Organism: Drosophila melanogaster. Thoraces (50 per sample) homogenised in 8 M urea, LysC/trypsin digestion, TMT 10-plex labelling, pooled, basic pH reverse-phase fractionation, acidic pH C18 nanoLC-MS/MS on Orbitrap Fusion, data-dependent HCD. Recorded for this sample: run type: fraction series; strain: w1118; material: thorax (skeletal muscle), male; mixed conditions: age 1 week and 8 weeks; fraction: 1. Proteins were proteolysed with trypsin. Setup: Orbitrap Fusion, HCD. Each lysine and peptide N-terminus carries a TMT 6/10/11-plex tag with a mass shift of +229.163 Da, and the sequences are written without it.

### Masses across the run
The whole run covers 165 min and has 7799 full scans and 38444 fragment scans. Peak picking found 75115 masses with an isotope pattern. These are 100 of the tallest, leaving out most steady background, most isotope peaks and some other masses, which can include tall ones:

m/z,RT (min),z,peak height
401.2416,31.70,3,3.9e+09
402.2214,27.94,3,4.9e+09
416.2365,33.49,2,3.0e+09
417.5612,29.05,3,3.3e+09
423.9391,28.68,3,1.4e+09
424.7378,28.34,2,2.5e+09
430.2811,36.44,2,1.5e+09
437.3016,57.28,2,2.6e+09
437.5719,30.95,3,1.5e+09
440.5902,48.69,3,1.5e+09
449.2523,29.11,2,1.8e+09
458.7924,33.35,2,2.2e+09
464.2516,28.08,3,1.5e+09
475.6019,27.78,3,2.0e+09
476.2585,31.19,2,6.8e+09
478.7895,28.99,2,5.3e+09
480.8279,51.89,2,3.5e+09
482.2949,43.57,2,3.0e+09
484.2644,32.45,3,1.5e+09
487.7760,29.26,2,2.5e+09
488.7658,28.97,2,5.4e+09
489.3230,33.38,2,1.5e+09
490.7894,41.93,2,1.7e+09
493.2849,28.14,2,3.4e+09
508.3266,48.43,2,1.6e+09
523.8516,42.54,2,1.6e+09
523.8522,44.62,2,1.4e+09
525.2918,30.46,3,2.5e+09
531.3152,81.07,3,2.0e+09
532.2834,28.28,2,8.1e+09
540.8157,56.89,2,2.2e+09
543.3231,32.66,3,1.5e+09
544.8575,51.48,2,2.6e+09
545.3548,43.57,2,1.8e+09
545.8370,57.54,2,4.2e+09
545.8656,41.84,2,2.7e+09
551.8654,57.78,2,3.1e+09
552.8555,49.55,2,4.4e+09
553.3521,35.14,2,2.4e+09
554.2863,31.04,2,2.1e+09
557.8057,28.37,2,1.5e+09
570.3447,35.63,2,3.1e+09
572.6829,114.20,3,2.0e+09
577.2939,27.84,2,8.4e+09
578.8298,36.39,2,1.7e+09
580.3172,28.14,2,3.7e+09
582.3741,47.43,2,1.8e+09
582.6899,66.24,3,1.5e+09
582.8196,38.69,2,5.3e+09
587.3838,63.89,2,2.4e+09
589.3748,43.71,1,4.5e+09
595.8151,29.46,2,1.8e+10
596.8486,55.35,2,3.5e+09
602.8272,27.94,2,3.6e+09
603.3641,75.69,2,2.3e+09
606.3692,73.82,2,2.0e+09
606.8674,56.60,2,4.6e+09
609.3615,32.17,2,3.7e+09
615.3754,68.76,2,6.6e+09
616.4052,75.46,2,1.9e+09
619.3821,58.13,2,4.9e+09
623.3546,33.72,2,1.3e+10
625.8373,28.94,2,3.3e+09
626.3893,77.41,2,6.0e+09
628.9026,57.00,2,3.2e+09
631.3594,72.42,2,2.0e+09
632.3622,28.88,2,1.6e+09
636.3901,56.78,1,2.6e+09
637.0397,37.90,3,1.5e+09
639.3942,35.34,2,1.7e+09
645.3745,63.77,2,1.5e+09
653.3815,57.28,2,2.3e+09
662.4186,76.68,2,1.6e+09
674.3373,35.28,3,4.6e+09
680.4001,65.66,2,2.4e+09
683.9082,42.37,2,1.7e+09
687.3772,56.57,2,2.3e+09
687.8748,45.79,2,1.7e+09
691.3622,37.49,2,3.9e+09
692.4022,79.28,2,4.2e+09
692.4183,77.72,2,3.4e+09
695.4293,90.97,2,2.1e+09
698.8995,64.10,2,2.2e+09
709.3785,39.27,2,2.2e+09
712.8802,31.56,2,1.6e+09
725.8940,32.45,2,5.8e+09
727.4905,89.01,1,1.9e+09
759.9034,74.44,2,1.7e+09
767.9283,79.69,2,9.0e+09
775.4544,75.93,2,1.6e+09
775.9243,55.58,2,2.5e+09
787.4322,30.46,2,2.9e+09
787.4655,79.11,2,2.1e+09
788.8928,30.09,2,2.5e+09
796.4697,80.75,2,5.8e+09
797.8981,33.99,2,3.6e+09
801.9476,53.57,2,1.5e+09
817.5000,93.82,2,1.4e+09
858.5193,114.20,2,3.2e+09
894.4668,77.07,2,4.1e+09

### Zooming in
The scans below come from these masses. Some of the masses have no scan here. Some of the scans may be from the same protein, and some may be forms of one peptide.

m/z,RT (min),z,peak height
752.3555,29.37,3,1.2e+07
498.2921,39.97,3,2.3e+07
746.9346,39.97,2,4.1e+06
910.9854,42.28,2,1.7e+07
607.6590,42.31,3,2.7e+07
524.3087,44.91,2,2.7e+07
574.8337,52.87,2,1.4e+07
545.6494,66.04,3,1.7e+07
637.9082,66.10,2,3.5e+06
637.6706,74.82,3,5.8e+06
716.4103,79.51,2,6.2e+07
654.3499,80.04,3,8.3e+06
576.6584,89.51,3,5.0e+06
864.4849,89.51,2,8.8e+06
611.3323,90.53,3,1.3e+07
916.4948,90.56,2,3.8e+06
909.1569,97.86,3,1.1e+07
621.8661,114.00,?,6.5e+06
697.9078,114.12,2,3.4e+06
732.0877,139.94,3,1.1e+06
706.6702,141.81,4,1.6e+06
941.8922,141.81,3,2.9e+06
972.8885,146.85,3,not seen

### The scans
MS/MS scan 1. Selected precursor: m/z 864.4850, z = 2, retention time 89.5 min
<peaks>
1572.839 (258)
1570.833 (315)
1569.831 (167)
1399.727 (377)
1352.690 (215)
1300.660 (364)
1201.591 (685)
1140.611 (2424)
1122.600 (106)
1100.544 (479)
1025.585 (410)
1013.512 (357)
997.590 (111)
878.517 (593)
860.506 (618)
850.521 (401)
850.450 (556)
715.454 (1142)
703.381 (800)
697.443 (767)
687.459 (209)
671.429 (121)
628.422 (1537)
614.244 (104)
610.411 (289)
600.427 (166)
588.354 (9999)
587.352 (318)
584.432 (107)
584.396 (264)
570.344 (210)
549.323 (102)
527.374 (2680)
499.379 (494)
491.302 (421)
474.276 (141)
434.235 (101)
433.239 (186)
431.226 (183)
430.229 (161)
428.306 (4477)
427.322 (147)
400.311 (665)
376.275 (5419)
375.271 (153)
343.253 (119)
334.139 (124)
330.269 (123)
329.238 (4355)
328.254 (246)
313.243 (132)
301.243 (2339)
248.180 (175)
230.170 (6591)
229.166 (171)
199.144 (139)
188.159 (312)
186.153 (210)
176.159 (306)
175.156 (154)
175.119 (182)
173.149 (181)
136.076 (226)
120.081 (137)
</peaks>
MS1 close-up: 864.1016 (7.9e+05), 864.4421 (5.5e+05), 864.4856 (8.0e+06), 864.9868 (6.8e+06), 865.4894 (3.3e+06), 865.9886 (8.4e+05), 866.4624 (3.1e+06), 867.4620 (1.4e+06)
Marked peaks: 588.354 -> y3 | 230.170 -> cleaved tag | 376.275 -> y1 | 428.306 -> b2 | 329.238 -> b1 | 527.374 -> b3 | 1140.611 -> b8 | 301.243 -> a1 | 628.422 -> b4 | 715.454 -> b5 | 703.381 -> y4 | 697.443 -> b5-H2O | 1201.591 -> y8 | 400.311 -> a2 | 860.506 -> b6-H2O | 878.517 -> b6 | 850.450 -> y5 | 499.379 -> a3 | 1100.544 -> y7 | 491.302 -> y2 | 1025.585 -> b7 | 850.521 -> a6 | 1399.727 -> y10 | 1300.660 -> y9 | 1013.512 -> y6 | 610.411 -> b4-H2O | 136.076 -> imm(Y) | 1352.690 -> b10 | 570.344 -> y3-H2O | 687.459 -> a5 | 600.427 -> a4 | 474.276 -> y2-NH3 | 199.144 -> internal VV | 120.081 -> imm(F) | 997.590 -> a7 | 1122.600 -> b8-H2O
First choice: VVVTSYFDPDK, 99%
From: Splicing factor U2AF 50 kDa subunit (U2af50, Q24562)

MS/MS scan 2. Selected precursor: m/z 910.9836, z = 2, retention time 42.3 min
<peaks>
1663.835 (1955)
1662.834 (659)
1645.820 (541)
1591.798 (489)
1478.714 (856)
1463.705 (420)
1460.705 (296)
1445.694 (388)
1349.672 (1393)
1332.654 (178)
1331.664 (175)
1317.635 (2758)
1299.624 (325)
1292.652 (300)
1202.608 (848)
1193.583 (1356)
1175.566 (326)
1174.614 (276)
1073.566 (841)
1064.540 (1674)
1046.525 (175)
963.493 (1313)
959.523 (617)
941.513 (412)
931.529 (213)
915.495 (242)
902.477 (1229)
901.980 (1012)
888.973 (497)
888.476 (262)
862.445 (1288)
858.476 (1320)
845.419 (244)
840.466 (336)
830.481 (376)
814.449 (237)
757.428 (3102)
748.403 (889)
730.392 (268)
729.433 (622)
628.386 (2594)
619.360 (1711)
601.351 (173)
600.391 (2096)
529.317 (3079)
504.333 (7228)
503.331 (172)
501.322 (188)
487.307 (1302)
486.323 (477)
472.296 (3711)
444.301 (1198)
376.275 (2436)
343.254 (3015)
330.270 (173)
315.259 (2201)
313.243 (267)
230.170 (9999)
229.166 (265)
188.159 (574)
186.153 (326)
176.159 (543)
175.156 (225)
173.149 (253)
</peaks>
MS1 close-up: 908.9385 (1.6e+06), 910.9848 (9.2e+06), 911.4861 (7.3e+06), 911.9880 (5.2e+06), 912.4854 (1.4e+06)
Marked peaks: 230.170 -> cleaved tag | 504.333 -> y2 | 472.296 -> b2 | 757.428 -> b5 | 529.317 -> b3 | 343.254 -> b1 | 1317.635 -> b10 | 628.386 -> b4 | 376.275 -> y1 | 315.259 -> a1 | 600.391 -> a4 | 619.360 -> y3 | 1064.540 -> y7 | 1349.672 -> y10 | 1193.583 -> y8 | 858.476 -> b6 | 963.493 -> y6 | 487.307 -> y2-NH3 | 862.445 -> y5 | 902.477 -> precursor-NH3²⁺ | 444.301 -> a2 | 901.980 -> precursor-H2O²⁺ | 748.403 -> y4 | 1478.714 -> y11 | 1202.608 -> b9 | 1073.566 -> b8 | 729.433 -> a5 | 959.523 -> b7 | 486.323 -> y2-H2O | 941.513 -> b7-H2O | 1445.694 -> b11 | 830.481 -> a6 | 840.466 -> b6-H2O | 1175.566 -> y8-H2O | 1299.624 -> b10-H2O | 1292.652 -> y9 | 1460.705 -> y11-H2O | 1174.614 -> a9 | 730.392 -> y4-H2O | 845.419 -> y5-NH3 | 931.529 -> a7 | 501.322 -> a3 | 1332.654 -> y10-NH3 | 1331.664 -> y10-H2O | 1046.525 -> y7-H2O | 601.351 -> y3-H2O
First choice: LEGVETTNEDQK, 99%
From: Heat shock protein 60A (Hsp60A, O02649)

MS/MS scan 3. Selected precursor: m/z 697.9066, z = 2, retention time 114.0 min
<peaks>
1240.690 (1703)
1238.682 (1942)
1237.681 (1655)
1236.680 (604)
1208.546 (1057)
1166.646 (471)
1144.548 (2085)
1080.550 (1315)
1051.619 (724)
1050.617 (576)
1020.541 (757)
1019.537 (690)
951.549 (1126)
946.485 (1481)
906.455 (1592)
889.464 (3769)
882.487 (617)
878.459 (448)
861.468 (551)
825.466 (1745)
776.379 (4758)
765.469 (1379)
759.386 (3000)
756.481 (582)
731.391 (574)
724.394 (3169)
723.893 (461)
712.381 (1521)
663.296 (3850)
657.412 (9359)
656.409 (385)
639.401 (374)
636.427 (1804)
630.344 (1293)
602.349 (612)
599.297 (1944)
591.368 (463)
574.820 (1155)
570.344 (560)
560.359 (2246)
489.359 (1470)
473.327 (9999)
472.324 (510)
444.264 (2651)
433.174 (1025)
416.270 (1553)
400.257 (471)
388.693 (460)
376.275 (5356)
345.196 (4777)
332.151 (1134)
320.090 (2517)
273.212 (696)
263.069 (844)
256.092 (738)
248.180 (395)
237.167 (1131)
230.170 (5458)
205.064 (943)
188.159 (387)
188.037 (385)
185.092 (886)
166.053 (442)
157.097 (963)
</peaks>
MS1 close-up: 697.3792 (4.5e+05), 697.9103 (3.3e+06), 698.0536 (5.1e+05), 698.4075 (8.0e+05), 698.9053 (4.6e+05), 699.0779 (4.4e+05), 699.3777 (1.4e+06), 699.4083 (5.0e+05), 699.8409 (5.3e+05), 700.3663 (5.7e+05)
Marked peaks: 230.170 -> cleaved tag | 376.275 -> y1 | 345.196 -> b1 | 759.386 -> b4 | 444.264 -> b2 | 636.427 -> y3 | 906.455 -> b5 | 416.270 -> a2 | 489.359 -> y2 | 765.469 -> y4 | 630.344 -> b3 | 951.549 -> y5 | 1020.541 -> b6 13C | 1051.619 -> y6 13C | 1019.537 -> b6 | 602.349 -> a3 | 1050.617 -> y6 | 731.391 -> a4 | 878.459 -> a5
First choice: DVWEFLK, 99%
From: Carboxylic ester hydrolase (alpha-Est9, Q9VIB1)

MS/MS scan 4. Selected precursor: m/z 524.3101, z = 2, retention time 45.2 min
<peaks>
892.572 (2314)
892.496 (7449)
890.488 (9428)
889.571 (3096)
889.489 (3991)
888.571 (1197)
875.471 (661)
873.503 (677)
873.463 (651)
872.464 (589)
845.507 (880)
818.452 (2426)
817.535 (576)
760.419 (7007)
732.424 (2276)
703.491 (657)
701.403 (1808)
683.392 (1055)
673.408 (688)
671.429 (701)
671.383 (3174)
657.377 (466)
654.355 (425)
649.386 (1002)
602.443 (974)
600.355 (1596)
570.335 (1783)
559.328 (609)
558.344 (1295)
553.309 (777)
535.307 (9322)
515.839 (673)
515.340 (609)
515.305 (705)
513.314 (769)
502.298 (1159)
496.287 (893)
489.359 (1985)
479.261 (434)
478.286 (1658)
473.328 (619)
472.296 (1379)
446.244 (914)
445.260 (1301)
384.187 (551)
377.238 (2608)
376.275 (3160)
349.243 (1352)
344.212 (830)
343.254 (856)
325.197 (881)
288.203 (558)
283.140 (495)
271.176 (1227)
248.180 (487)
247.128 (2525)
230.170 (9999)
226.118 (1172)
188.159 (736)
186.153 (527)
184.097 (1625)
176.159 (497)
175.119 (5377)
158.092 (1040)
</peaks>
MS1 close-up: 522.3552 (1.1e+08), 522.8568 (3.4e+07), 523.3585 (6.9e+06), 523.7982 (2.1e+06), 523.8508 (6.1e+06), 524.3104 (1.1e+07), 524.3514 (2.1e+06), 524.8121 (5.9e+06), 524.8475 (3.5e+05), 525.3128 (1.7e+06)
Marked peaks: 230.170 -> cleaved tag | 535.307 -> b3 | 760.419 -> b5 | 175.119 -> y1 | 671.383 -> y6 | 377.238 -> b1 | 732.424 -> a5 | 570.335 -> y5 | 478.286 -> b2 | 349.243 -> a1 | 271.176 -> y2-NH3 | 158.092 -> y1-NH3 | 496.287 -> y4-NH3 | 845.507 -> a6 | 553.309 -> y5-NH3 | 513.314 -> y4 | 515.305 -> precursor-H2O²⁺ | 873.503 -> b6 | 288.203 -> y2 | 384.187 -> internal TGPQ | 283.140 -> internal GPQ | 654.355 -> y6-NH3
First choice: FTGPQIR, 95%
From: Xylulose kinase (Dmel\CG3534, Q9VEQ0)

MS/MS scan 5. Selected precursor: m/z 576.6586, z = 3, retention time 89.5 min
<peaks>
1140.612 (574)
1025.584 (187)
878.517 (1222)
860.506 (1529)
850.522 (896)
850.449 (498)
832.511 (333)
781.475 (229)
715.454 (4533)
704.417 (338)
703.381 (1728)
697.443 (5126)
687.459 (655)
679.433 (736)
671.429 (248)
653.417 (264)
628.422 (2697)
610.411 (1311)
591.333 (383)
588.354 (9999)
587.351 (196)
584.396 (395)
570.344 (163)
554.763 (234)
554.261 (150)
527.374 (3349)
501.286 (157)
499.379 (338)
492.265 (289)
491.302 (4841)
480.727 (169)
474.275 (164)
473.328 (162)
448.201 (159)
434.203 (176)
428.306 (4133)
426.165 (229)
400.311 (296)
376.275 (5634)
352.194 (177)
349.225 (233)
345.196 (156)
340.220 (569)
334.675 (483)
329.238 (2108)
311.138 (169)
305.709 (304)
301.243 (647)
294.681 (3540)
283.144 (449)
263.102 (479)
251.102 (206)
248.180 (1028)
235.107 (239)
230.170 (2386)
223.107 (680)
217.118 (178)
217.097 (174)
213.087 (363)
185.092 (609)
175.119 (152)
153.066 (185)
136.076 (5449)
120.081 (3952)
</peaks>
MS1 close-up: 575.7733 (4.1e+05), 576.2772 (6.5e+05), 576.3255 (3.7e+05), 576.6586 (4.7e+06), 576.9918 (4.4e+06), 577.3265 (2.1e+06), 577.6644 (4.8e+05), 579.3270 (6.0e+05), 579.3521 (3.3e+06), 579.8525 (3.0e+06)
Same neutral mass as scan 1, at another charge and at about the same time. The peaks in common include scan 1's b6, b7, b8, y1, y2, y3, y4 and y5.
Marked peaks: 588.354 -> y3 | 376.275 -> y1 | 136.076 -> imm(Y) | 697.443 -> b5-H2O | 491.302 -> y2 | 715.454 -> b5 | 428.306 -> b2 | 120.081 -> imm(F) | 294.681 -> y3²⁺ | 527.374 -> b3 | 628.422 -> b4 | 230.170 -> cleaved tag | 329.238 -> b1 | 703.381 -> y4 | 860.506 -> b6-H2O | 610.411 -> b4-H2O | 878.517 -> b6 | 850.522 -> a6 | 223.107 -> internal SY-CO | 687.459 -> a5 | 301.243 -> a1 | 185.092 -> internal DP-CO | 1140.612 -> b8 | 850.449 -> y5 | 263.102 -> internal FD | 283.144 -> internal YF-CO | 213.087 -> internal DP | 499.379 -> a3 | 400.311 -> a2 | 235.107 -> internal FD-CO | 426.165 -> internal YFD | 251.102 -> internal SY | 1025.584 -> b7 | 352.194 -> y4²⁺ | 311.138 -> internal YF | 474.275 -> y2-NH3 | 570.344 -> y3-H2O
First choice: VVVTSYFDPDK, 99%
From: Splicing factor U2AF 50 kDa subunit (U2af50, Q24562)

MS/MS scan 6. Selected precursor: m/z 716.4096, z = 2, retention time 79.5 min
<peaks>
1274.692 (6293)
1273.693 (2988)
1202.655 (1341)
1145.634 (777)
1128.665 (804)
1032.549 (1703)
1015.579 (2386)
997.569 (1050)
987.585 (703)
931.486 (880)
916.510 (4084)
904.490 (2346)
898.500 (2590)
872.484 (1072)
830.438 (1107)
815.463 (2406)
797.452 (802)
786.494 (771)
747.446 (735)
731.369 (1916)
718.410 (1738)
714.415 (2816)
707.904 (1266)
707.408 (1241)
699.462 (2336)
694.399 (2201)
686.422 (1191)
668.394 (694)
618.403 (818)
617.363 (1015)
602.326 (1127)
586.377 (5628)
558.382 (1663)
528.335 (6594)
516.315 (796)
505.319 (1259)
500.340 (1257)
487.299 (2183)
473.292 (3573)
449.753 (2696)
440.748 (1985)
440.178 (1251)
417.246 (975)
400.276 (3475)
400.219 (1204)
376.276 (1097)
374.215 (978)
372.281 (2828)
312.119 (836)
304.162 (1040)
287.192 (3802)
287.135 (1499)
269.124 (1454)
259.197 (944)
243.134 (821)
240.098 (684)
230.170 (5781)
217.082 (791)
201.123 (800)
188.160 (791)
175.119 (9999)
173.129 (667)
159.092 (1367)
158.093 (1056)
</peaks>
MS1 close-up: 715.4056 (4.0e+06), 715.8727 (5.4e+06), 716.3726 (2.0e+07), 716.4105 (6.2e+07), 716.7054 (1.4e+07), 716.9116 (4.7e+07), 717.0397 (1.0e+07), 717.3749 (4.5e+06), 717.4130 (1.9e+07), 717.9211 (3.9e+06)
Marked peaks: 175.119 -> y1 | 528.335 -> b3 | 230.170 -> cleaved tag | 916.510 -> b6 | 287.192 -> b1 | 400.276 -> b2 | 372.281 -> a2 | 714.415 -> b4 | 898.500 -> b6-H2O | 815.463 -> b5 | 1015.579 -> b7 | 904.490 -> y7 | 718.410 -> y6 | 1032.549 -> y8 | 287.135 -> y2-NH3 | 159.092 -> imm(W) | 707.904 -> precursor-NH3²⁺ | 500.340 -> a3 | 707.408 -> precursor-H2O²⁺ | 400.219 -> y3-NH3 | 686.422 -> a4 | 158.093 -> y1-NH3 | 997.569 -> b7-H2O | 304.162 -> y2 | 617.363 -> y5 | 417.246 -> y3 | 259.197 -> a1 | 243.134 -> internal IE | 1128.665 -> b8 | 797.452 -> b5-H2O | 201.123 -> internal TV | 516.315 -> y4 | 1145.634 -> y9 | 987.585 -> a7 | 173.129 -> internal TV-CO
First choice: GLQWTTVIER, 99%
From: RAC serine/threonine-protein kinase (Akt, Q8INB9)

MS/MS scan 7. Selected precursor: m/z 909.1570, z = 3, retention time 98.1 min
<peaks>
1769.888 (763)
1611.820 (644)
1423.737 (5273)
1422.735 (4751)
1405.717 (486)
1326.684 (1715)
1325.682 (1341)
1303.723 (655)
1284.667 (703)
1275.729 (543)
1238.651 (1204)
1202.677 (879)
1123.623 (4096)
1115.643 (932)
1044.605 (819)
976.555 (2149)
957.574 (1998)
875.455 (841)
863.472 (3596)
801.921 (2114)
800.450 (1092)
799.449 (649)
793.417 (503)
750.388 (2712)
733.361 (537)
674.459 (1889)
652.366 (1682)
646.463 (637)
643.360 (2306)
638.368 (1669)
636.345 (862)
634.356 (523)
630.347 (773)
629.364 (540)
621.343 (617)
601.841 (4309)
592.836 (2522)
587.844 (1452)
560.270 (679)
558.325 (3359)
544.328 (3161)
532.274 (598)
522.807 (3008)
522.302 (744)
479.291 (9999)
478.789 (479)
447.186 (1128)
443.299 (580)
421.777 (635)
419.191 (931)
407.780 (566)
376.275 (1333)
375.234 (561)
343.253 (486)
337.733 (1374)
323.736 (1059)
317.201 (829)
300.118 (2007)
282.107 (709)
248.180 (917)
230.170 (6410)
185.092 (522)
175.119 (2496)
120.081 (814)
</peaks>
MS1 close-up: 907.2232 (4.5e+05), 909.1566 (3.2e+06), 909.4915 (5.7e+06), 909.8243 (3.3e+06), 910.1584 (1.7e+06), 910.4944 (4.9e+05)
Marked peaks: 479.291 -> b5²⁺ | 230.170 -> cleaved tag | 1423.737 -> y12 13C | 1422.735 -> y12 | 601.841 -> b8²⁺ | 1123.623 -> y9 | 863.472 -> y7 | 558.325 -> b7²⁺ | 522.807 -> b6²⁺ | 750.388 -> y6 | 592.836 -> b8-H2O²⁺ | 175.119 -> y1 | 643.360 -> b9-H2O²⁺ | 976.555 -> y8 | 801.921 -> b12²⁺ | 300.118 -> internal PSD | 957.574 -> b5 | 674.459 -> b2 | 1326.684 -> y11 13C | 652.366 -> b9²⁺ | 337.733 -> b2²⁺ | 1325.682 -> y11 | 1238.651 -> y10 | 447.186 -> internal PSDF | 1115.643 -> b7 | 1202.677 -> b8 | 636.345 -> y5 | 875.455 -> b13²⁺ | 317.201 -> b1 | 1044.605 -> b6 | 120.081 -> imm(F) | 522.302 -> y4 | 282.107 -> internal PSD-H2O | 560.270 -> internal PSDFL | 1303.723 -> b9 | 646.463 -> a2 | 421.777 -> b4²⁺ | 375.234 -> y3 | 1275.729 -> a9 | 733.361 -> y6-NH3 | 185.092 -> internal PS | 1405.717 -> y12-NH3
First choice: SKPADSASTPSDFLLNNFTVR, 99%
From: RAC serine/threonine-protein kinase (Akt, Q8INB9)

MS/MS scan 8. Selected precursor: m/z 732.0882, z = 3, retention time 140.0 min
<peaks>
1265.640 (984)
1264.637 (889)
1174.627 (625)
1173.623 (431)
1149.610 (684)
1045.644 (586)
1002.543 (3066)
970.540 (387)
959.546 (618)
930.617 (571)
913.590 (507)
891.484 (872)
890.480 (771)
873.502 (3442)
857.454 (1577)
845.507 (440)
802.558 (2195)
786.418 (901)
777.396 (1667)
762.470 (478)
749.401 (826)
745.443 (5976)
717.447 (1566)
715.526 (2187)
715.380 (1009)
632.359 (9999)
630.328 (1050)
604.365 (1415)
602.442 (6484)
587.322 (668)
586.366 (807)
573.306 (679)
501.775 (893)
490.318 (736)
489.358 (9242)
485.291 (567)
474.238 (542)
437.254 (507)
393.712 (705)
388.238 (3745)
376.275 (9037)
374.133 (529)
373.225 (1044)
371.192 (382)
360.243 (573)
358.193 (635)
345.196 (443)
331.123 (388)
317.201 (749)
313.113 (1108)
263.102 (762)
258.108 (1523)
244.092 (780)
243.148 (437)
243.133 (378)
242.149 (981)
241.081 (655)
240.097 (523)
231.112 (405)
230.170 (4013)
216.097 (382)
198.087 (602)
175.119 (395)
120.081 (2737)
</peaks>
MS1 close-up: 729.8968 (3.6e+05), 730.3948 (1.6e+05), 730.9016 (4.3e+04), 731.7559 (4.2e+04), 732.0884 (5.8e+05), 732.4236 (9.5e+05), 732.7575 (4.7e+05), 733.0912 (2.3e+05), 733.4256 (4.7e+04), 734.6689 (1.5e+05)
Marked peaks: 632.359 -> b4 | 489.358 -> y2 | 376.275 -> y1 | 602.442 -> y3 | 745.443 -> b5 | 230.170 -> cleaved tag | 388.238 -> b2 | 873.502 -> b6 | 1002.543 -> b7 | 120.081 -> imm(F) | 802.558 -> y5 | 715.526 -> y4 | 717.447 -> a5 | 258.108 -> internal QE | 604.365 -> a4 | 313.113 -> internal DQS-H2O | 1265.640 -> b9 13C | 242.149 -> internal LQ | 1264.637 -> b9 | 244.092 -> internal DQ | 263.102 -> internal FD | 317.201 -> b1 | 1149.610 -> b8 | 198.087 -> internal QS-H2O | 1045.644 -> y7 | 360.243 -> a2 | 930.617 -> y6 | 485.291 -> b3 | 240.097 -> internal QE-H2O | 913.590 -> y6-NH3 | 845.507 -> a6 | 331.123 -> internal DQS | 216.097 -> internal QS | 371.192 -> internal LQE
First choice: SAPFLQEFDQSLLLK, 99%
From: cGMP-dependent protein kinase (Dmel\CG4839, Q9VL34)

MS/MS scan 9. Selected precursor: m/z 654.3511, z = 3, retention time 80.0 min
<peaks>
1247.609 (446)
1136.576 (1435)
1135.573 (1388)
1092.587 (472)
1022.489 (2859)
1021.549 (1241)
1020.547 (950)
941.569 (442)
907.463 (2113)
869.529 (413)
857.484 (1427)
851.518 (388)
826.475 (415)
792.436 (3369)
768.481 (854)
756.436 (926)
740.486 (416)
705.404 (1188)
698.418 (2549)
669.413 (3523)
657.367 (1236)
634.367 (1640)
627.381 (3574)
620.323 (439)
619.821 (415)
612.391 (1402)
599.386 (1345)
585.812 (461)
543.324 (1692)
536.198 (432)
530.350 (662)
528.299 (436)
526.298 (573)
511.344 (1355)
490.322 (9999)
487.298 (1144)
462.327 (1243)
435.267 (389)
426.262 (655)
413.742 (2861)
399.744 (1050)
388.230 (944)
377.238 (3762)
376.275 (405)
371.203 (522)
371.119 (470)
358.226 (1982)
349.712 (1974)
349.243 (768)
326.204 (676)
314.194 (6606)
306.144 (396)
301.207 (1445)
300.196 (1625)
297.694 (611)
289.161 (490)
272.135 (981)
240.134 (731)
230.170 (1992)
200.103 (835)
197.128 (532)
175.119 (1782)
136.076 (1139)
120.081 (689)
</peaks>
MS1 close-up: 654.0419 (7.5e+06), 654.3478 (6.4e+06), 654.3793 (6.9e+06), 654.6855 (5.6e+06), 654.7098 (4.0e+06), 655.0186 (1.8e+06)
Marked peaks: 490.322 -> b2 | 314.194 -> b3²⁺ | 377.238 -> b1 | 627.381 -> b3 | 792.436 -> y7 | 413.742 -> b5²⁺ | 1022.489 -> y9 | 698.418 -> b4 | 907.463 -> y8 | 230.170 -> cleaved tag | 349.712 -> b4²⁺ | 175.119 -> y1 | 634.367 -> y5 | 1136.576 -> y10 13C | 1135.573 -> y10 | 599.386 -> a3 | 462.327 -> a2 | 705.404 -> y6 | 487.298 -> y4 | 272.135 -> y2-NH3 | 388.230 -> y3 | 200.103 -> internal AQ | 349.243 -> a1 | 120.081 -> imm(F) | 371.203 -> y3-NH3 | 289.161 -> y2 | 620.323 -> b9-H2O²⁺ 13C | 619.821 -> b9-H2O²⁺ | 826.475 -> b5 | 306.144 -> internal SAF
First choice: FLHAQIDDSAFVVNR, 99%
From: Xylulose kinase (Dmel\CG3534, Q9VEQ0)

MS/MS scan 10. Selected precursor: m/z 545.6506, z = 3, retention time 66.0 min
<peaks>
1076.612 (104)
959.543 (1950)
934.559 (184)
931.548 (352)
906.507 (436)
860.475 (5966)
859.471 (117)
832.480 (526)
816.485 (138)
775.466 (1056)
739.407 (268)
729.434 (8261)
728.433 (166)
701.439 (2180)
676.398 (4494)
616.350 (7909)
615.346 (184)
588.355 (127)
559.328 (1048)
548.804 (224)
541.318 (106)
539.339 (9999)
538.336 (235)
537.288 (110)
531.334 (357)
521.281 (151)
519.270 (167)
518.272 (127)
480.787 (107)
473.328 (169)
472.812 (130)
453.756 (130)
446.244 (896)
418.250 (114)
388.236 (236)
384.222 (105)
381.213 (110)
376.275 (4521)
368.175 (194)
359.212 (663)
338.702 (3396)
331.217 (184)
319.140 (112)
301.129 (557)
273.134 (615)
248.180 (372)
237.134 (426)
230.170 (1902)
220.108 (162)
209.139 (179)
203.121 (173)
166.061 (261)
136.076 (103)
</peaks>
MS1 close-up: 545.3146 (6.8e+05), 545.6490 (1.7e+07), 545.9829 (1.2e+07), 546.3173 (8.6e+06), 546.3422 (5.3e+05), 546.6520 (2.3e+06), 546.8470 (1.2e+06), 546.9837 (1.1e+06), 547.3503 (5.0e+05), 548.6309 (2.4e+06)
Marked peaks: 539.339 -> y2 | 729.434 -> b5 | 616.350 -> b4 | 860.475 -> b6 | 376.275 -> y1 | 676.398 -> y3 | 338.702 -> y3²⁺ | 701.439 -> a5 | 959.543 -> b7 | 230.170 -> cleaved tag | 775.466 -> y4 | 559.328 -> b3 | 446.244 -> b2 | 359.212 -> b1 | 273.134 -> internal HY-CO | 301.129 -> internal HY | 832.480 -> a6 | 906.507 -> y5 | 237.134 -> internal VH | 531.334 -> a3 | 931.548 -> a7 | 388.236 -> y4²⁺ | 548.804 -> b8²⁺ | 368.175 -> internal MVH | 331.217 -> a1 | 209.139 -> internal VH-CO | 453.756 -> y5²⁺ | 588.355 -> a4 | 418.250 -> a2 | 541.318 -> b3-H2O | 1076.612 -> y7 | 136.076 -> imm(Y)
First choice: ESLGIMVHYK, 99%
From: Kurtz arrestin (krz, Q9V393)

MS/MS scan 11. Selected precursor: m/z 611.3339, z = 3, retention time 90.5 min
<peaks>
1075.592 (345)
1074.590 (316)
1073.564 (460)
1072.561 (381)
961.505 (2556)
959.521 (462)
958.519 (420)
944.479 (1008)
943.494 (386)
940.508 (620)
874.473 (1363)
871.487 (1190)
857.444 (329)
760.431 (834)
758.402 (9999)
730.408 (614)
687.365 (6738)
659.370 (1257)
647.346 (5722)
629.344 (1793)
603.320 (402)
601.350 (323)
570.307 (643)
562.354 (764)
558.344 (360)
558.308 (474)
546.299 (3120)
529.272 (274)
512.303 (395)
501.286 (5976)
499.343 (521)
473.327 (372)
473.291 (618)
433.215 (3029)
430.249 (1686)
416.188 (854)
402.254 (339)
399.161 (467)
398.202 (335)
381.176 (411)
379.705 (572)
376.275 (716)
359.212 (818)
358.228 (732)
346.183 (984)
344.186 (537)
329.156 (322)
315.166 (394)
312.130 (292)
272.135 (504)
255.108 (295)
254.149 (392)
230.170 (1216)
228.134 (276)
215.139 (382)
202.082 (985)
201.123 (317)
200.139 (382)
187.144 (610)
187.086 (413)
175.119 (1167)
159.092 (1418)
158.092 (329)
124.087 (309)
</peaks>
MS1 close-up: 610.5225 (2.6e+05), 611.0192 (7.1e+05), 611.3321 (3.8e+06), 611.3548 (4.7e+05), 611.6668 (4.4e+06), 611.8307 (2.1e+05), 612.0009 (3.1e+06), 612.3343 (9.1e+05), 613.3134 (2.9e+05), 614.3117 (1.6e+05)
Marked peaks: 758.402 -> b5 | 687.365 -> b4 | 501.286 -> b3 | 647.346 -> y6 | 546.299 -> y5 | 433.215 -> y4 | 961.505 -> y9 | 430.249 -> b2 | 159.092 -> imm(W) | 874.473 -> y8 | 659.370 -> a4 | 230.170 -> cleaved tag | 871.487 -> b6 | 175.119 -> y1 | 944.479 -> y9-NH3 | 202.082 -> internal SN | 346.183 -> y3 | 416.188 -> y4-NH3 | 760.431 -> y7 | 359.212 -> b1 | 940.508 -> b7-H2O | 473.291 -> a3 | 730.408 -> a5 | 187.144 -> internal LT-CO | 272.135 -> y2-NH3 | 959.521 -> b7 13C | 1073.564 -> b8 13C | 958.519 -> b7 | 315.166 -> internal ISN | 943.494 -> y9-H2O | 200.139 -> internal NL-CO | 215.139 -> internal LT | 1072.561 -> b8 | 1075.592 -> y10 13C | 402.254 -> a2 | 158.092 -> y1-NH3 | 857.444 -> y8-NH3 | 329.156 -> y3-NH3 | 201.123 -> internal IS | 1074.590 -> y10 | 228.134 -> internal NL | 529.272 -> y5-NH3
First choice: EAAWAISNLTISGNR, 99%
From: Karyopherin alpha 3 (Kap-alpha3, O76522)

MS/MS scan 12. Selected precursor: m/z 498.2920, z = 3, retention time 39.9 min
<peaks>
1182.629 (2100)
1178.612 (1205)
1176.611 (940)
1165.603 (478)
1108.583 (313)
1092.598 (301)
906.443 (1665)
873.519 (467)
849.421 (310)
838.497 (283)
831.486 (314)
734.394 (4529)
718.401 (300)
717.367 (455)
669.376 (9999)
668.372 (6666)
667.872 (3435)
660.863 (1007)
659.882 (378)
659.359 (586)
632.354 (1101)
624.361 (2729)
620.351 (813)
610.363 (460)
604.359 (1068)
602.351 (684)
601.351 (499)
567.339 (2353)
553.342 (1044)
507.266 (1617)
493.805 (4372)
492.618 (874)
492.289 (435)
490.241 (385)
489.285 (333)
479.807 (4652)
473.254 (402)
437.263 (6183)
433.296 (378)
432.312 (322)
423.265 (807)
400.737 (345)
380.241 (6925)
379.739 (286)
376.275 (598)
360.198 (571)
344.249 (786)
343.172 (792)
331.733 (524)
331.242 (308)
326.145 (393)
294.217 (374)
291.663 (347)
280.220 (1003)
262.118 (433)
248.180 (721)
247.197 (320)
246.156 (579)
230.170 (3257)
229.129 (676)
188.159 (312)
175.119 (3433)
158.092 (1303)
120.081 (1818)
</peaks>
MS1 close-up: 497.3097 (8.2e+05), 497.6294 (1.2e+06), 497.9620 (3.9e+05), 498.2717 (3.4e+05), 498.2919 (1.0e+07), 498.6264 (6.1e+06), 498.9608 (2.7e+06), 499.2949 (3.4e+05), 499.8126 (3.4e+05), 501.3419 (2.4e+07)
Marked peaks: 380.241 -> b3²⁺ | 437.263 -> b4²⁺ | 734.394 -> y6 | 493.805 -> b5²⁺ | 175.119 -> y1 | 230.170 -> cleaved tag | 624.361 -> b7²⁺ | 567.339 -> b6²⁺ | 120.081 -> imm(F) | 906.443 -> y8 | 507.266 -> y4 | 158.092 -> y1-NH3 | 492.618 -> precursor-NH3³⁺ | 620.351 -> y5 | 343.172 -> y3-NH3 | 229.129 -> y2-NH3 | 246.156 -> y2 | 360.198 -> y3 | 873.519 -> b4 | 717.367 -> y6-NH3 | 492.289 -> precursor-H2O³⁺ | 262.118 -> internal FN | 490.241 -> y4-NH3 | 659.882 -> b8²⁺ | 294.217 -> b1²⁺ | 849.421 -> y7
First choice: KGDNIFNAR, 99%
From: Elongation factor G, mitochondrial (mEFG1, Q9VM33)

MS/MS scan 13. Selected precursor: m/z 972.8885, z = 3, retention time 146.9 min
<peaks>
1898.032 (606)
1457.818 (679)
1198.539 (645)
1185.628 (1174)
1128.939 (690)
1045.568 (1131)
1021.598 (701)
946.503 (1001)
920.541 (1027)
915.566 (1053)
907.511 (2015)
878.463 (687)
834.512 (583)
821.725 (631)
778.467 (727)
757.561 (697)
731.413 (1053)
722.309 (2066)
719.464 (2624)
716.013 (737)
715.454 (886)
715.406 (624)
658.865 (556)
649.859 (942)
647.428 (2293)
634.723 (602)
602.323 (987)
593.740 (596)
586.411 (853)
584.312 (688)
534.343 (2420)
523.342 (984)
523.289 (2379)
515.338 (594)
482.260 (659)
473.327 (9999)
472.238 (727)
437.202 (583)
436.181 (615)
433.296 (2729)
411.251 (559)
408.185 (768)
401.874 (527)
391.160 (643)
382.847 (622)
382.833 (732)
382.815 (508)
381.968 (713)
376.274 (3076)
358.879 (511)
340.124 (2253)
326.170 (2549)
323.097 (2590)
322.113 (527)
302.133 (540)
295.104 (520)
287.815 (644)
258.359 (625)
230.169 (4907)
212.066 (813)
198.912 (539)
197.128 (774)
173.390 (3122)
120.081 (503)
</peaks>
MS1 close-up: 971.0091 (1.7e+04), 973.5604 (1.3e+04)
Marked peaks: 473.327 -> y2 | 230.169 -> cleaved tag | 376.274 -> y1 | 1185.628 -> b11-H2O | 1045.568 -> b9 | 731.413 -> b5 | 915.566 -> y6 | 946.503 -> b8 | 715.454 -> y4 | 586.411 -> y3 | 515.338 -> b3 | 302.133 -> internal TAE
First choice: TAITDASGVASLLTTAEAVVTEIPK, 90%
From: Heat shock protein 60A (Hsp60A, O02649)

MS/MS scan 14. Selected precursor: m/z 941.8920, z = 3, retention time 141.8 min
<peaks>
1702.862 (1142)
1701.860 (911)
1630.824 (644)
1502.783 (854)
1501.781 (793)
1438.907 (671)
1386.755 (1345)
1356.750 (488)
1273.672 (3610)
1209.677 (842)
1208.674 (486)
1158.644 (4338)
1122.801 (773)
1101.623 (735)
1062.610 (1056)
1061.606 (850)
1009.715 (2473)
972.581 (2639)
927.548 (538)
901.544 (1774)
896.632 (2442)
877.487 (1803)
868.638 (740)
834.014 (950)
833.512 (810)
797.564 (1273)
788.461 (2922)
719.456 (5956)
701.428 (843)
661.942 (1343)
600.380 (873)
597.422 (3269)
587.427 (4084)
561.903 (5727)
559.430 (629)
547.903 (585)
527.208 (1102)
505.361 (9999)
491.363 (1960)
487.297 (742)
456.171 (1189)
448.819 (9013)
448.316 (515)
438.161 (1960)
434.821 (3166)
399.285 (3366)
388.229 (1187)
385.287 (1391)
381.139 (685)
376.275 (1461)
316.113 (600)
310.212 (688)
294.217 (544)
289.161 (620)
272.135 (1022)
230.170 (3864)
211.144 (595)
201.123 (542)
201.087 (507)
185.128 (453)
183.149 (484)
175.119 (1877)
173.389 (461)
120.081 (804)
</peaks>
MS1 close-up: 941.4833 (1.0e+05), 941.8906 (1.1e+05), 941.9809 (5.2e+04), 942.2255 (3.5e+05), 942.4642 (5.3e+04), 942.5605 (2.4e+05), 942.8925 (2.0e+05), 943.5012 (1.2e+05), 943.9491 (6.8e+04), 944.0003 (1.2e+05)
Marked peaks: 505.361 -> b5²⁺ | 448.819 -> b4²⁺ | 719.456 -> b9²⁺ | 561.903 -> b6²⁺ | 1158.644 -> y11 | 587.427 -> b1 | 230.170 -> cleaved tag | 1273.672 -> y12 | 399.285 -> b3²⁺ | 597.422 -> b7²⁺ | 788.461 -> y7 | 972.581 -> y9 | 1009.715 -> b5 | 896.632 -> b4 | 175.119 -> y1 | 901.544 -> y8 | 1386.755 -> y13 | 661.942 -> b8²⁺ | 797.564 -> b3 | 388.229 -> y3 | 1702.862 -> y16 13C | 272.135 -> y2-NH3 | 834.014 -> b11²⁺ 13C | 1701.860 -> y16 | 600.380 -> y5 | 1502.783 -> y14 13C | 701.428 -> y6 | 833.512 -> b11²⁺ | 1501.781 -> y14 | 1122.801 -> b6 | 487.297 -> y4 | 868.638 -> a4 | 1101.623 -> y10 | 310.212 -> internal PLV | 1630.824 -> y15 | 559.430 -> a1 | 289.161 -> y2 | 316.113 -> internal AED | 211.144 -> internal PL | 294.217 -> b1²⁺ | 201.123 -> internal LS | 201.087 -> internal AE | 183.149 -> internal PL-CO | 185.128 -> internal IA
First choice: KPLVIIAEDIDGEALSTLVVNR, 99%
From: Heat shock protein 60A (Hsp60A, O02649)

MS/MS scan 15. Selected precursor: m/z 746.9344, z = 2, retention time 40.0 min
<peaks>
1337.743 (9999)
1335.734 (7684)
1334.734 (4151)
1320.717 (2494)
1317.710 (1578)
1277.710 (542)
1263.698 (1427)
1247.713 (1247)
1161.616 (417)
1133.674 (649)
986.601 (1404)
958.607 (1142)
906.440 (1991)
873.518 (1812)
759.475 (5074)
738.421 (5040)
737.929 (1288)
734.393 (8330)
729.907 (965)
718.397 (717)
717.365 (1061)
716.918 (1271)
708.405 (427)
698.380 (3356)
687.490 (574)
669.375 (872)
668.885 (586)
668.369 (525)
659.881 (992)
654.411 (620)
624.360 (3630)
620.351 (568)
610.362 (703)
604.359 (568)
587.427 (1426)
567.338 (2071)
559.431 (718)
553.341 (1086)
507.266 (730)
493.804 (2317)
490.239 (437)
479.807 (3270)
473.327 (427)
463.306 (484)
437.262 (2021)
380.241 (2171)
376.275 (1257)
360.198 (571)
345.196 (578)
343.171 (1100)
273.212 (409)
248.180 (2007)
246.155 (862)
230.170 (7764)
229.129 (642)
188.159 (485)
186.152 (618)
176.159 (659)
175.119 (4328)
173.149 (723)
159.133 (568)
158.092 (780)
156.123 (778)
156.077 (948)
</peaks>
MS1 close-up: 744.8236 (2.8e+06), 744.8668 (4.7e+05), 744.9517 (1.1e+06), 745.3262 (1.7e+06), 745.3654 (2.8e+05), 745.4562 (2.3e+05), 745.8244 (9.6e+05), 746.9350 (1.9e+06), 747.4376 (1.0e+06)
Same neutral mass as scan 12, in a different charge state and at about the same time. Recurring here: that scan's b8²⁺, y1, y2, y3, y4, y5, y6 and y8.
Marked peaks: 734.393 -> y6 | 230.170 -> cleaved tag | 759.475 -> b3 | 738.421 -> precursor-NH3²⁺ | 175.119 -> y1 | 624.360 -> b7²⁺ | 493.804 -> b5²⁺ | 567.338 -> b6²⁺ | 437.262 -> b4²⁺ | 906.440 -> y8 | 873.518 -> b4 | 587.427 -> b1 | 986.601 -> b5 | 737.929 -> precursor-H2O²⁺ | 1247.713 -> b7 | 958.607 -> a5 | 343.171 -> y3-NH3 | 717.365 -> y6-NH3 | 659.881 -> b8²⁺ | 246.155 -> y2 | 158.092 -> y1-NH3 | 507.266 -> y4 | 559.431 -> a1 | 1133.674 -> b6 | 229.129 -> y2-NH3 | 360.198 -> y3 | 620.351 -> y5 | 490.239 -> y4-NH3
First choice: KGDNIFNAR, 99%
From: Elongation factor G, mitochondrial (mEFG1, Q9VM33)

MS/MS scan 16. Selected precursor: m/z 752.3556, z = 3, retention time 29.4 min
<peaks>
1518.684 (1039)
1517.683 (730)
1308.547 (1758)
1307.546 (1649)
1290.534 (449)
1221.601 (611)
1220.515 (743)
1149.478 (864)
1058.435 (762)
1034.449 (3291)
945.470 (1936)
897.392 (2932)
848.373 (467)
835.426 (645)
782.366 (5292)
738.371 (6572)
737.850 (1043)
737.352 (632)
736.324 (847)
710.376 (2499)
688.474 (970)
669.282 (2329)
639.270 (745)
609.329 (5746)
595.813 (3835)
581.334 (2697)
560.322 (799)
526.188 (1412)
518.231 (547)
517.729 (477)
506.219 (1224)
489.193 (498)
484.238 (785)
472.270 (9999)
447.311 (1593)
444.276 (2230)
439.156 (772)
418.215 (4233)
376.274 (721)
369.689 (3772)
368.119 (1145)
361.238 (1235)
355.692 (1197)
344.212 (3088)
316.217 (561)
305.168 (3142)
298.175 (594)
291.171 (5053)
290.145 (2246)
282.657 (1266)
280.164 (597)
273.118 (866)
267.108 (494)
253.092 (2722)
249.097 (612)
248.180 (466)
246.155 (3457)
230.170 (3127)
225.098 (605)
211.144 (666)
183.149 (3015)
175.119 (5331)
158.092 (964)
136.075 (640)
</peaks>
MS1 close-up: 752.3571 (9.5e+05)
Marked peaks: 472.270 -> b2 | 738.371 -> b4 | 609.329 -> b3 | 175.119 -> y1 | 782.366 -> y6 | 418.215 -> b5²⁺ | 369.689 -> b4²⁺ | 1034.449 -> y8 | 305.168 -> b3²⁺ | 230.170 -> cleaved tag | 344.212 -> b1 | 183.149 -> internal PI-CO | 897.392 -> y7 | 253.092 -> internal DH | 581.334 -> a3 | 710.376 -> a4 | 669.282 -> y5 | 290.145 -> y2 | 444.276 -> a2 | 1308.547 -> y11 13C | 1307.546 -> y11 | 506.219 -> y4 | 368.119 -> internal DHD | 737.850 -> b11²⁺ 13C | 1518.684 -> y13 13C | 158.092 -> y1-NH3 | 273.118 -> y2-NH3 | 1149.478 -> y9 | 484.238 -> internal PISAD | 439.156 -> internal ADHD | 1220.515 -> y10 | 1517.683 -> y13 | 211.144 -> internal PI | 835.426 -> b5 | 136.075 -> imm(Y) | 737.352 -> b11²⁺ | 249.097 -> internal HE-H2O | 1221.601 -> b9 | 225.098 -> internal DH-CO | 280.164 -> internal PIS-H2O | 298.175 -> internal PIS | 316.217 -> a1 | 518.231 -> y8²⁺ 13C | 489.193 -> y4-NH3 | 267.108 -> internal HE | 517.729 -> y8²⁺
First choice: NQHEPISADHDLYSEDR, 99%
From: RE31024p (CG3192-RB, C7LAB3)

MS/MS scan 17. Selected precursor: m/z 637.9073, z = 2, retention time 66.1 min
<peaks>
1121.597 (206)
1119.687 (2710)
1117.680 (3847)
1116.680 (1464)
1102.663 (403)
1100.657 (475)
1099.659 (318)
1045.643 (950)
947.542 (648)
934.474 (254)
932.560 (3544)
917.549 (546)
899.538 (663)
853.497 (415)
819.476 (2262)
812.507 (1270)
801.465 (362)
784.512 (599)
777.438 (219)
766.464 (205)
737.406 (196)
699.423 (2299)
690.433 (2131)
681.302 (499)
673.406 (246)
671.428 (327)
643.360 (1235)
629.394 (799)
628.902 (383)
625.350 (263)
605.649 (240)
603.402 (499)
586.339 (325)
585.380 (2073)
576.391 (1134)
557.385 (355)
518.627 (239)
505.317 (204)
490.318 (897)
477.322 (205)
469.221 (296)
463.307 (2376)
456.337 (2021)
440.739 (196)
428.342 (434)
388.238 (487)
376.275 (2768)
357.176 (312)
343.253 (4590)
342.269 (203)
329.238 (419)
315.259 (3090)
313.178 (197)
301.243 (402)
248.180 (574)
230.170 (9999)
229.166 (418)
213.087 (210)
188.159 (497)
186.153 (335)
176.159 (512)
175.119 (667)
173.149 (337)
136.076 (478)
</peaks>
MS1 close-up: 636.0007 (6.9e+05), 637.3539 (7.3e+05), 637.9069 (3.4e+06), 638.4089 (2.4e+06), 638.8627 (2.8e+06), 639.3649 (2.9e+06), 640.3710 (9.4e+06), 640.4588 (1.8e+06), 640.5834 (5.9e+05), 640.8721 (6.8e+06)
Marked peaks: 230.170 -> cleaved tag | 343.253 -> b1 | 932.560 -> y6 | 315.259 -> a1 | 376.275 -> y1 | 463.307 -> y2 | 699.423 -> b4 | 819.476 -> y5 | 690.433 -> y4 | 585.380 -> b3 | 456.337 -> b2 | 812.507 -> b5 | 576.391 -> y3 | 629.394 -> precursor-NH3²⁺ | 899.538 -> b6 | 784.512 -> a5 | 428.342 -> a2 | 628.902 -> precursor-H2O²⁺ | 801.465 -> y5-H2O | 557.385 -> a3 | 671.428 -> a4 | 357.176 -> internal IEN | 673.406 -> y4-NH3
First choice: IIENLSK, 99%
From: Karyopherin alpha 3 (Kap-alpha3, O76522)

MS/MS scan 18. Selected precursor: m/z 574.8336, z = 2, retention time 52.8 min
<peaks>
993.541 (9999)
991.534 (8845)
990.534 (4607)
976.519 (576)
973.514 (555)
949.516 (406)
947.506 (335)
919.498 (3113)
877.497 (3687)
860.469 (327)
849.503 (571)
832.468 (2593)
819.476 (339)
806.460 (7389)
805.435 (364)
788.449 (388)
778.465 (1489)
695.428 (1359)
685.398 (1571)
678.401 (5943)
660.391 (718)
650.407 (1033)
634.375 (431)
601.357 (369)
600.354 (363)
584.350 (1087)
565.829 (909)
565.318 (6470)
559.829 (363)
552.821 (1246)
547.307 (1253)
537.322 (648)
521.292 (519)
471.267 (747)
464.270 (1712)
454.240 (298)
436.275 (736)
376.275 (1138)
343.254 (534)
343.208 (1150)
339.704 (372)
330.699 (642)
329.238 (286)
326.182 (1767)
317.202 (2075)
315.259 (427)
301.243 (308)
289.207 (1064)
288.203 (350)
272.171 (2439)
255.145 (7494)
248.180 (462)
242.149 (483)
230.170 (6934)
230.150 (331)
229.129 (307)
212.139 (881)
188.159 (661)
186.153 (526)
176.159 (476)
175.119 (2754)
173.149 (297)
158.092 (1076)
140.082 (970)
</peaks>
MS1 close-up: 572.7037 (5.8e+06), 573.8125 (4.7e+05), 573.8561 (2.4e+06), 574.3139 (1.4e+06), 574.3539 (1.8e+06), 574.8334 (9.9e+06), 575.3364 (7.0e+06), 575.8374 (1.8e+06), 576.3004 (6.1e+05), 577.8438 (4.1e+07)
Marked peaks: 255.145 -> y2-NH3 | 806.460 -> b5 | 230.170 -> cleaved tag | 565.318 -> b3 | 678.401 -> b4 | 877.497 -> b6 | 175.119 -> y1 | 832.468 -> y7 | 272.171 -> y2 | 317.202 -> b1 | 326.182 -> y3-NH3 | 464.270 -> b2 | 685.398 -> y6 | 778.465 -> a5 | 547.307 -> b3-H2O | 343.208 -> y3 | 584.350 -> y5 | 158.092 -> y1-NH3 | 289.207 -> a1 | 650.407 -> a4 | 565.829 -> precursor-H2O²⁺ | 471.267 -> y4 | 436.275 -> a2 | 660.391 -> b4-H2O | 537.322 -> a3 | 849.503 -> a6 | 242.149 -> internal LQ | 788.449 -> b5-H2O | 860.469 -> b6-NH3 | 454.240 -> y4-NH3
First choice: SFTLQAPR, 99%
From: Serine/threonine-protein kinase (PKD, A0A0B4KHC3)

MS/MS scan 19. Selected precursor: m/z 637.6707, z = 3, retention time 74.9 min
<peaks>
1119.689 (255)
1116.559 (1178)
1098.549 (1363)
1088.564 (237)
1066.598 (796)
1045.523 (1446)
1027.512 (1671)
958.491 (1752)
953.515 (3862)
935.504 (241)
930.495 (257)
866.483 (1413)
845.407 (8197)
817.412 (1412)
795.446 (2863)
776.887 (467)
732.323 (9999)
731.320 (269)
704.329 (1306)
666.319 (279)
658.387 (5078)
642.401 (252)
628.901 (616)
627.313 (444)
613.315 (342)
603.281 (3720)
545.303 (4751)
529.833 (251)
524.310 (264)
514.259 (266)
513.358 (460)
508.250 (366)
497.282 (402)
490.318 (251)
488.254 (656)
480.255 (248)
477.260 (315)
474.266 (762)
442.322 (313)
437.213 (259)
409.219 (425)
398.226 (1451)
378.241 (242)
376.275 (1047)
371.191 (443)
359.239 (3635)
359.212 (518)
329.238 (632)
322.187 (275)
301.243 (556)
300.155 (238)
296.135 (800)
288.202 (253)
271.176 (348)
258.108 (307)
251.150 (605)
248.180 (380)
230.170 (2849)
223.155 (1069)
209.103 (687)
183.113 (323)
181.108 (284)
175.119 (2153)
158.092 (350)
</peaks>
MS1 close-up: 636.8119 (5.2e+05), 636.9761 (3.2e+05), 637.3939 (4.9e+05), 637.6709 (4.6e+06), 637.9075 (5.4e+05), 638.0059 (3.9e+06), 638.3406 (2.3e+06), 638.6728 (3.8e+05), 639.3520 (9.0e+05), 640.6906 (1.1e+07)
Marked peaks: 732.323 -> b4 | 845.407 -> b5 | 658.387 -> y6 | 545.303 -> y5 | 953.515 -> y9 | 603.281 -> b3 | 359.239 -> y3 | 795.446 -> y7 | 230.170 -> cleaved tag | 175.119 -> y1 | 958.491 -> b6 | 1027.512 -> b7-H2O | 398.226 -> y7²⁺ | 1045.523 -> b7 | 866.483 -> y8 | 817.412 -> a5 | 1098.549 -> b8-H2O | 704.329 -> a4 | 1116.559 -> b8 | 223.155 -> internal HI-CO | 296.135 -> internal SAH | 1066.598 -> y10 | 474.266 -> y4 | 209.103 -> internal AH | 488.254 -> b2 | 251.150 -> internal HI | 359.212 -> b1 | 776.887 -> b12²⁺ | 627.313 -> b9²⁺ | 371.191 -> internal IADA | 409.219 -> internal ISAH | 158.092 -> y1-NH3 | 271.176 -> y2-NH3 | 477.260 -> y9²⁺ | 258.108 -> internal ADA | 181.108 -> internal AH-CO | 322.187 -> internal AHI | 437.213 -> internal HIAD | 930.495 -> a6 | 288.202 -> y2 | 935.504 -> y9-H2O | 300.155 -> internal IAD | 1088.564 -> a8
First choice: EEDELISAHIADAIR, 99%
From: RE02581p (Nrd1, Q5U158)

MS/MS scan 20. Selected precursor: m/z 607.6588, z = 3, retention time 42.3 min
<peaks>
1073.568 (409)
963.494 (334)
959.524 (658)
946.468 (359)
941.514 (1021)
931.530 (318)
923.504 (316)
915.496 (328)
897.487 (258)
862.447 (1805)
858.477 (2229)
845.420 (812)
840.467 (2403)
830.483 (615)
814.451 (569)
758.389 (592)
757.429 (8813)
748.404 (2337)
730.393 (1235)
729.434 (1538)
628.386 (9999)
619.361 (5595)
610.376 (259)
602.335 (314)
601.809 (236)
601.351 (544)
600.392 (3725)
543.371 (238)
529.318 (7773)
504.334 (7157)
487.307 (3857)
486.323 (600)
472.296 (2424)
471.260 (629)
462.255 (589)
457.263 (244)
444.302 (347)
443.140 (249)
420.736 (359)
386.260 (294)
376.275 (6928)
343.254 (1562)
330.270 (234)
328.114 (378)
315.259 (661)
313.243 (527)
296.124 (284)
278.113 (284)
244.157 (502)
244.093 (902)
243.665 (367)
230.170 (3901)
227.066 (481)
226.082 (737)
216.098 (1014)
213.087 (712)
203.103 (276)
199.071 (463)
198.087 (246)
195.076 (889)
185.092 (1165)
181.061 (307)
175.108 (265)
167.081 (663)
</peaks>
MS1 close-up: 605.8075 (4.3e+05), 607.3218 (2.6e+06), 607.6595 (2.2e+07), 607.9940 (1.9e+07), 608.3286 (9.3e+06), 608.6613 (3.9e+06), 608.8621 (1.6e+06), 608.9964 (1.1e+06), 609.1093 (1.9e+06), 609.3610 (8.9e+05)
The same neutral mass as scan 2, at another charge and at about the same time. Recurring here: that scan's b7, b8, y1, y2, y3, y4, y5 and y6.
Marked peaks: 628.386 -> b4 | 757.429 -> b5 | 529.318 -> b3 | 504.334 -> y2 | 376.275 -> y1 | 619.361 -> y3 | 230.170 -> cleaved tag | 487.307 -> y2-NH3 | 600.392 -> a4 | 472.296 -> b2 | 840.467 -> b6-H2O | 748.404 -> y4 | 858.477 -> b6 | 862.447 -> y5 | 343.254 -> b1 | 729.434 -> a5 | 730.393 -> y4-H2O | 185.092 -> internal TT-H2O | 941.514 -> b7-H2O | 216.098 -> internal TN | 244.093 -> internal NE | 845.420 -> y5-NH3 | 226.082 -> internal NE-H2O | 315.259 -> a1 | 959.524 -> b7 | 830.483 -> a6 | 486.323 -> y2-H2O | 601.351 -> y3-H2O | 244.157 -> y2-NH3²⁺ | 1073.568 -> b8 | 946.468 -> y6-NH3 | 444.302 -> a2 | 963.494 -> y6 | 931.530 -> a7 | 602.335 -> y3-NH3 | 203.103 -> internal TT | 175.108 -> internal TT-CO | 610.376 -> b4-H2O | 198.087 -> internal TN-H2O
First choice: LEGVETTNEDQK, 99%
From: Heat shock protein 60A (Hsp60A, O02649)

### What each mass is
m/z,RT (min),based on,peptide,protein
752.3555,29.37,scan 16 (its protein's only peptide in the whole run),NQHEPISADHDLYSEDR,RE31024p (C7LAB3) (rests on one peptide)
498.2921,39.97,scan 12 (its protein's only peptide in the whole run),KGDNIFNAR,mEFG1 (rests on one peptide)
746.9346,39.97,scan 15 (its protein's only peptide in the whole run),KGDNIFNAR,mEFG1 (rests on one peptide)
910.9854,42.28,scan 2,LEGVETTNEDQK,Hsp60A
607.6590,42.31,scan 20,LEGVETTNEDQK,Hsp60A
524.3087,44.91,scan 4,FTGPQIR,Xylulose kinase (Q9VEQ0)
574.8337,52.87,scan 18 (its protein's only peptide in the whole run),SFTLQAPR,PKD (rests on one peptide)
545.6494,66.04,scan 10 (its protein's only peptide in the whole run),ESLGIMVHYK,krz (rests on one peptide)
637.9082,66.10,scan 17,IIENLSK,Kap-alpha3
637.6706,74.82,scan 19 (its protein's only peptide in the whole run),EEDELISAHIADAIR,Nrd1 (rests on one peptide)
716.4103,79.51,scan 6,GLQWTTVIER,Akt
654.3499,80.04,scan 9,FLHAQIDDSAFVVNR,Xylulose kinase (Q9VEQ0)
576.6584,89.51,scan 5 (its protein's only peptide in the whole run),VVVTSYFDPDK,U2af50 (rests on one peptide)
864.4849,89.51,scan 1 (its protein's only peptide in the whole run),VVVTSYFDPDK,U2af50 (rests on one peptide)
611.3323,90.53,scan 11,EAAWAISNLTISGNR,Kap-alpha3
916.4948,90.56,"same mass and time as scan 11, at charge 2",EAAWAISNLTISGNR,Kap-alpha3
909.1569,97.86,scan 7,SKPADSASTPSDFLLNNFTVR,Akt
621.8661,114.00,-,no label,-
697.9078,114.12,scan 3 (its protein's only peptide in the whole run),DVWEFLK,alpha-Est9 (rests on one peptide)
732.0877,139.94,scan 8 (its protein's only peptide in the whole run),SAPFLQEFDQSLLLK,cGMP-dependent protein kinase (Q9VL34) (rests on one peptide)
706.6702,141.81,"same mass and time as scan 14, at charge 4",KPLVIIAEDIDGEALSTLVVNR,Hsp60A
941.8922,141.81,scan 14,KPLVIIAEDIDGEALSTLVVNR,Hsp60A
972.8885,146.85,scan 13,TAITDASGVASLLTTAEAVVTEIPK,Hsp60A

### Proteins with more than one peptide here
- Scans 2, 13, 14 and 20: 3 peptides of Heat shock protein 60A (Hsp60A, O02649). These scans cover residues 265-286, 447-458 and 523-547 of its 573 residues.
- Scans 4 and 9: 2 peptides of Xylulose kinase (Dmel\CG3534, Q9VEQ0). These scans cover residues 121-135 and 173-179 of its 552 residues.
- Scans 6 and 7: 2 peptides of RAC serine/threonine-protein kinase (Akt, Q8INB9). These scans cover residues 141-161 and 180-189 of its 611 residues.
- Scans 11 and 17: 2 peptides of Karyopherin alpha 3 (Kap-alpha3, O76522). These scans cover residues 368-374 and 382-396 of its 514 residues.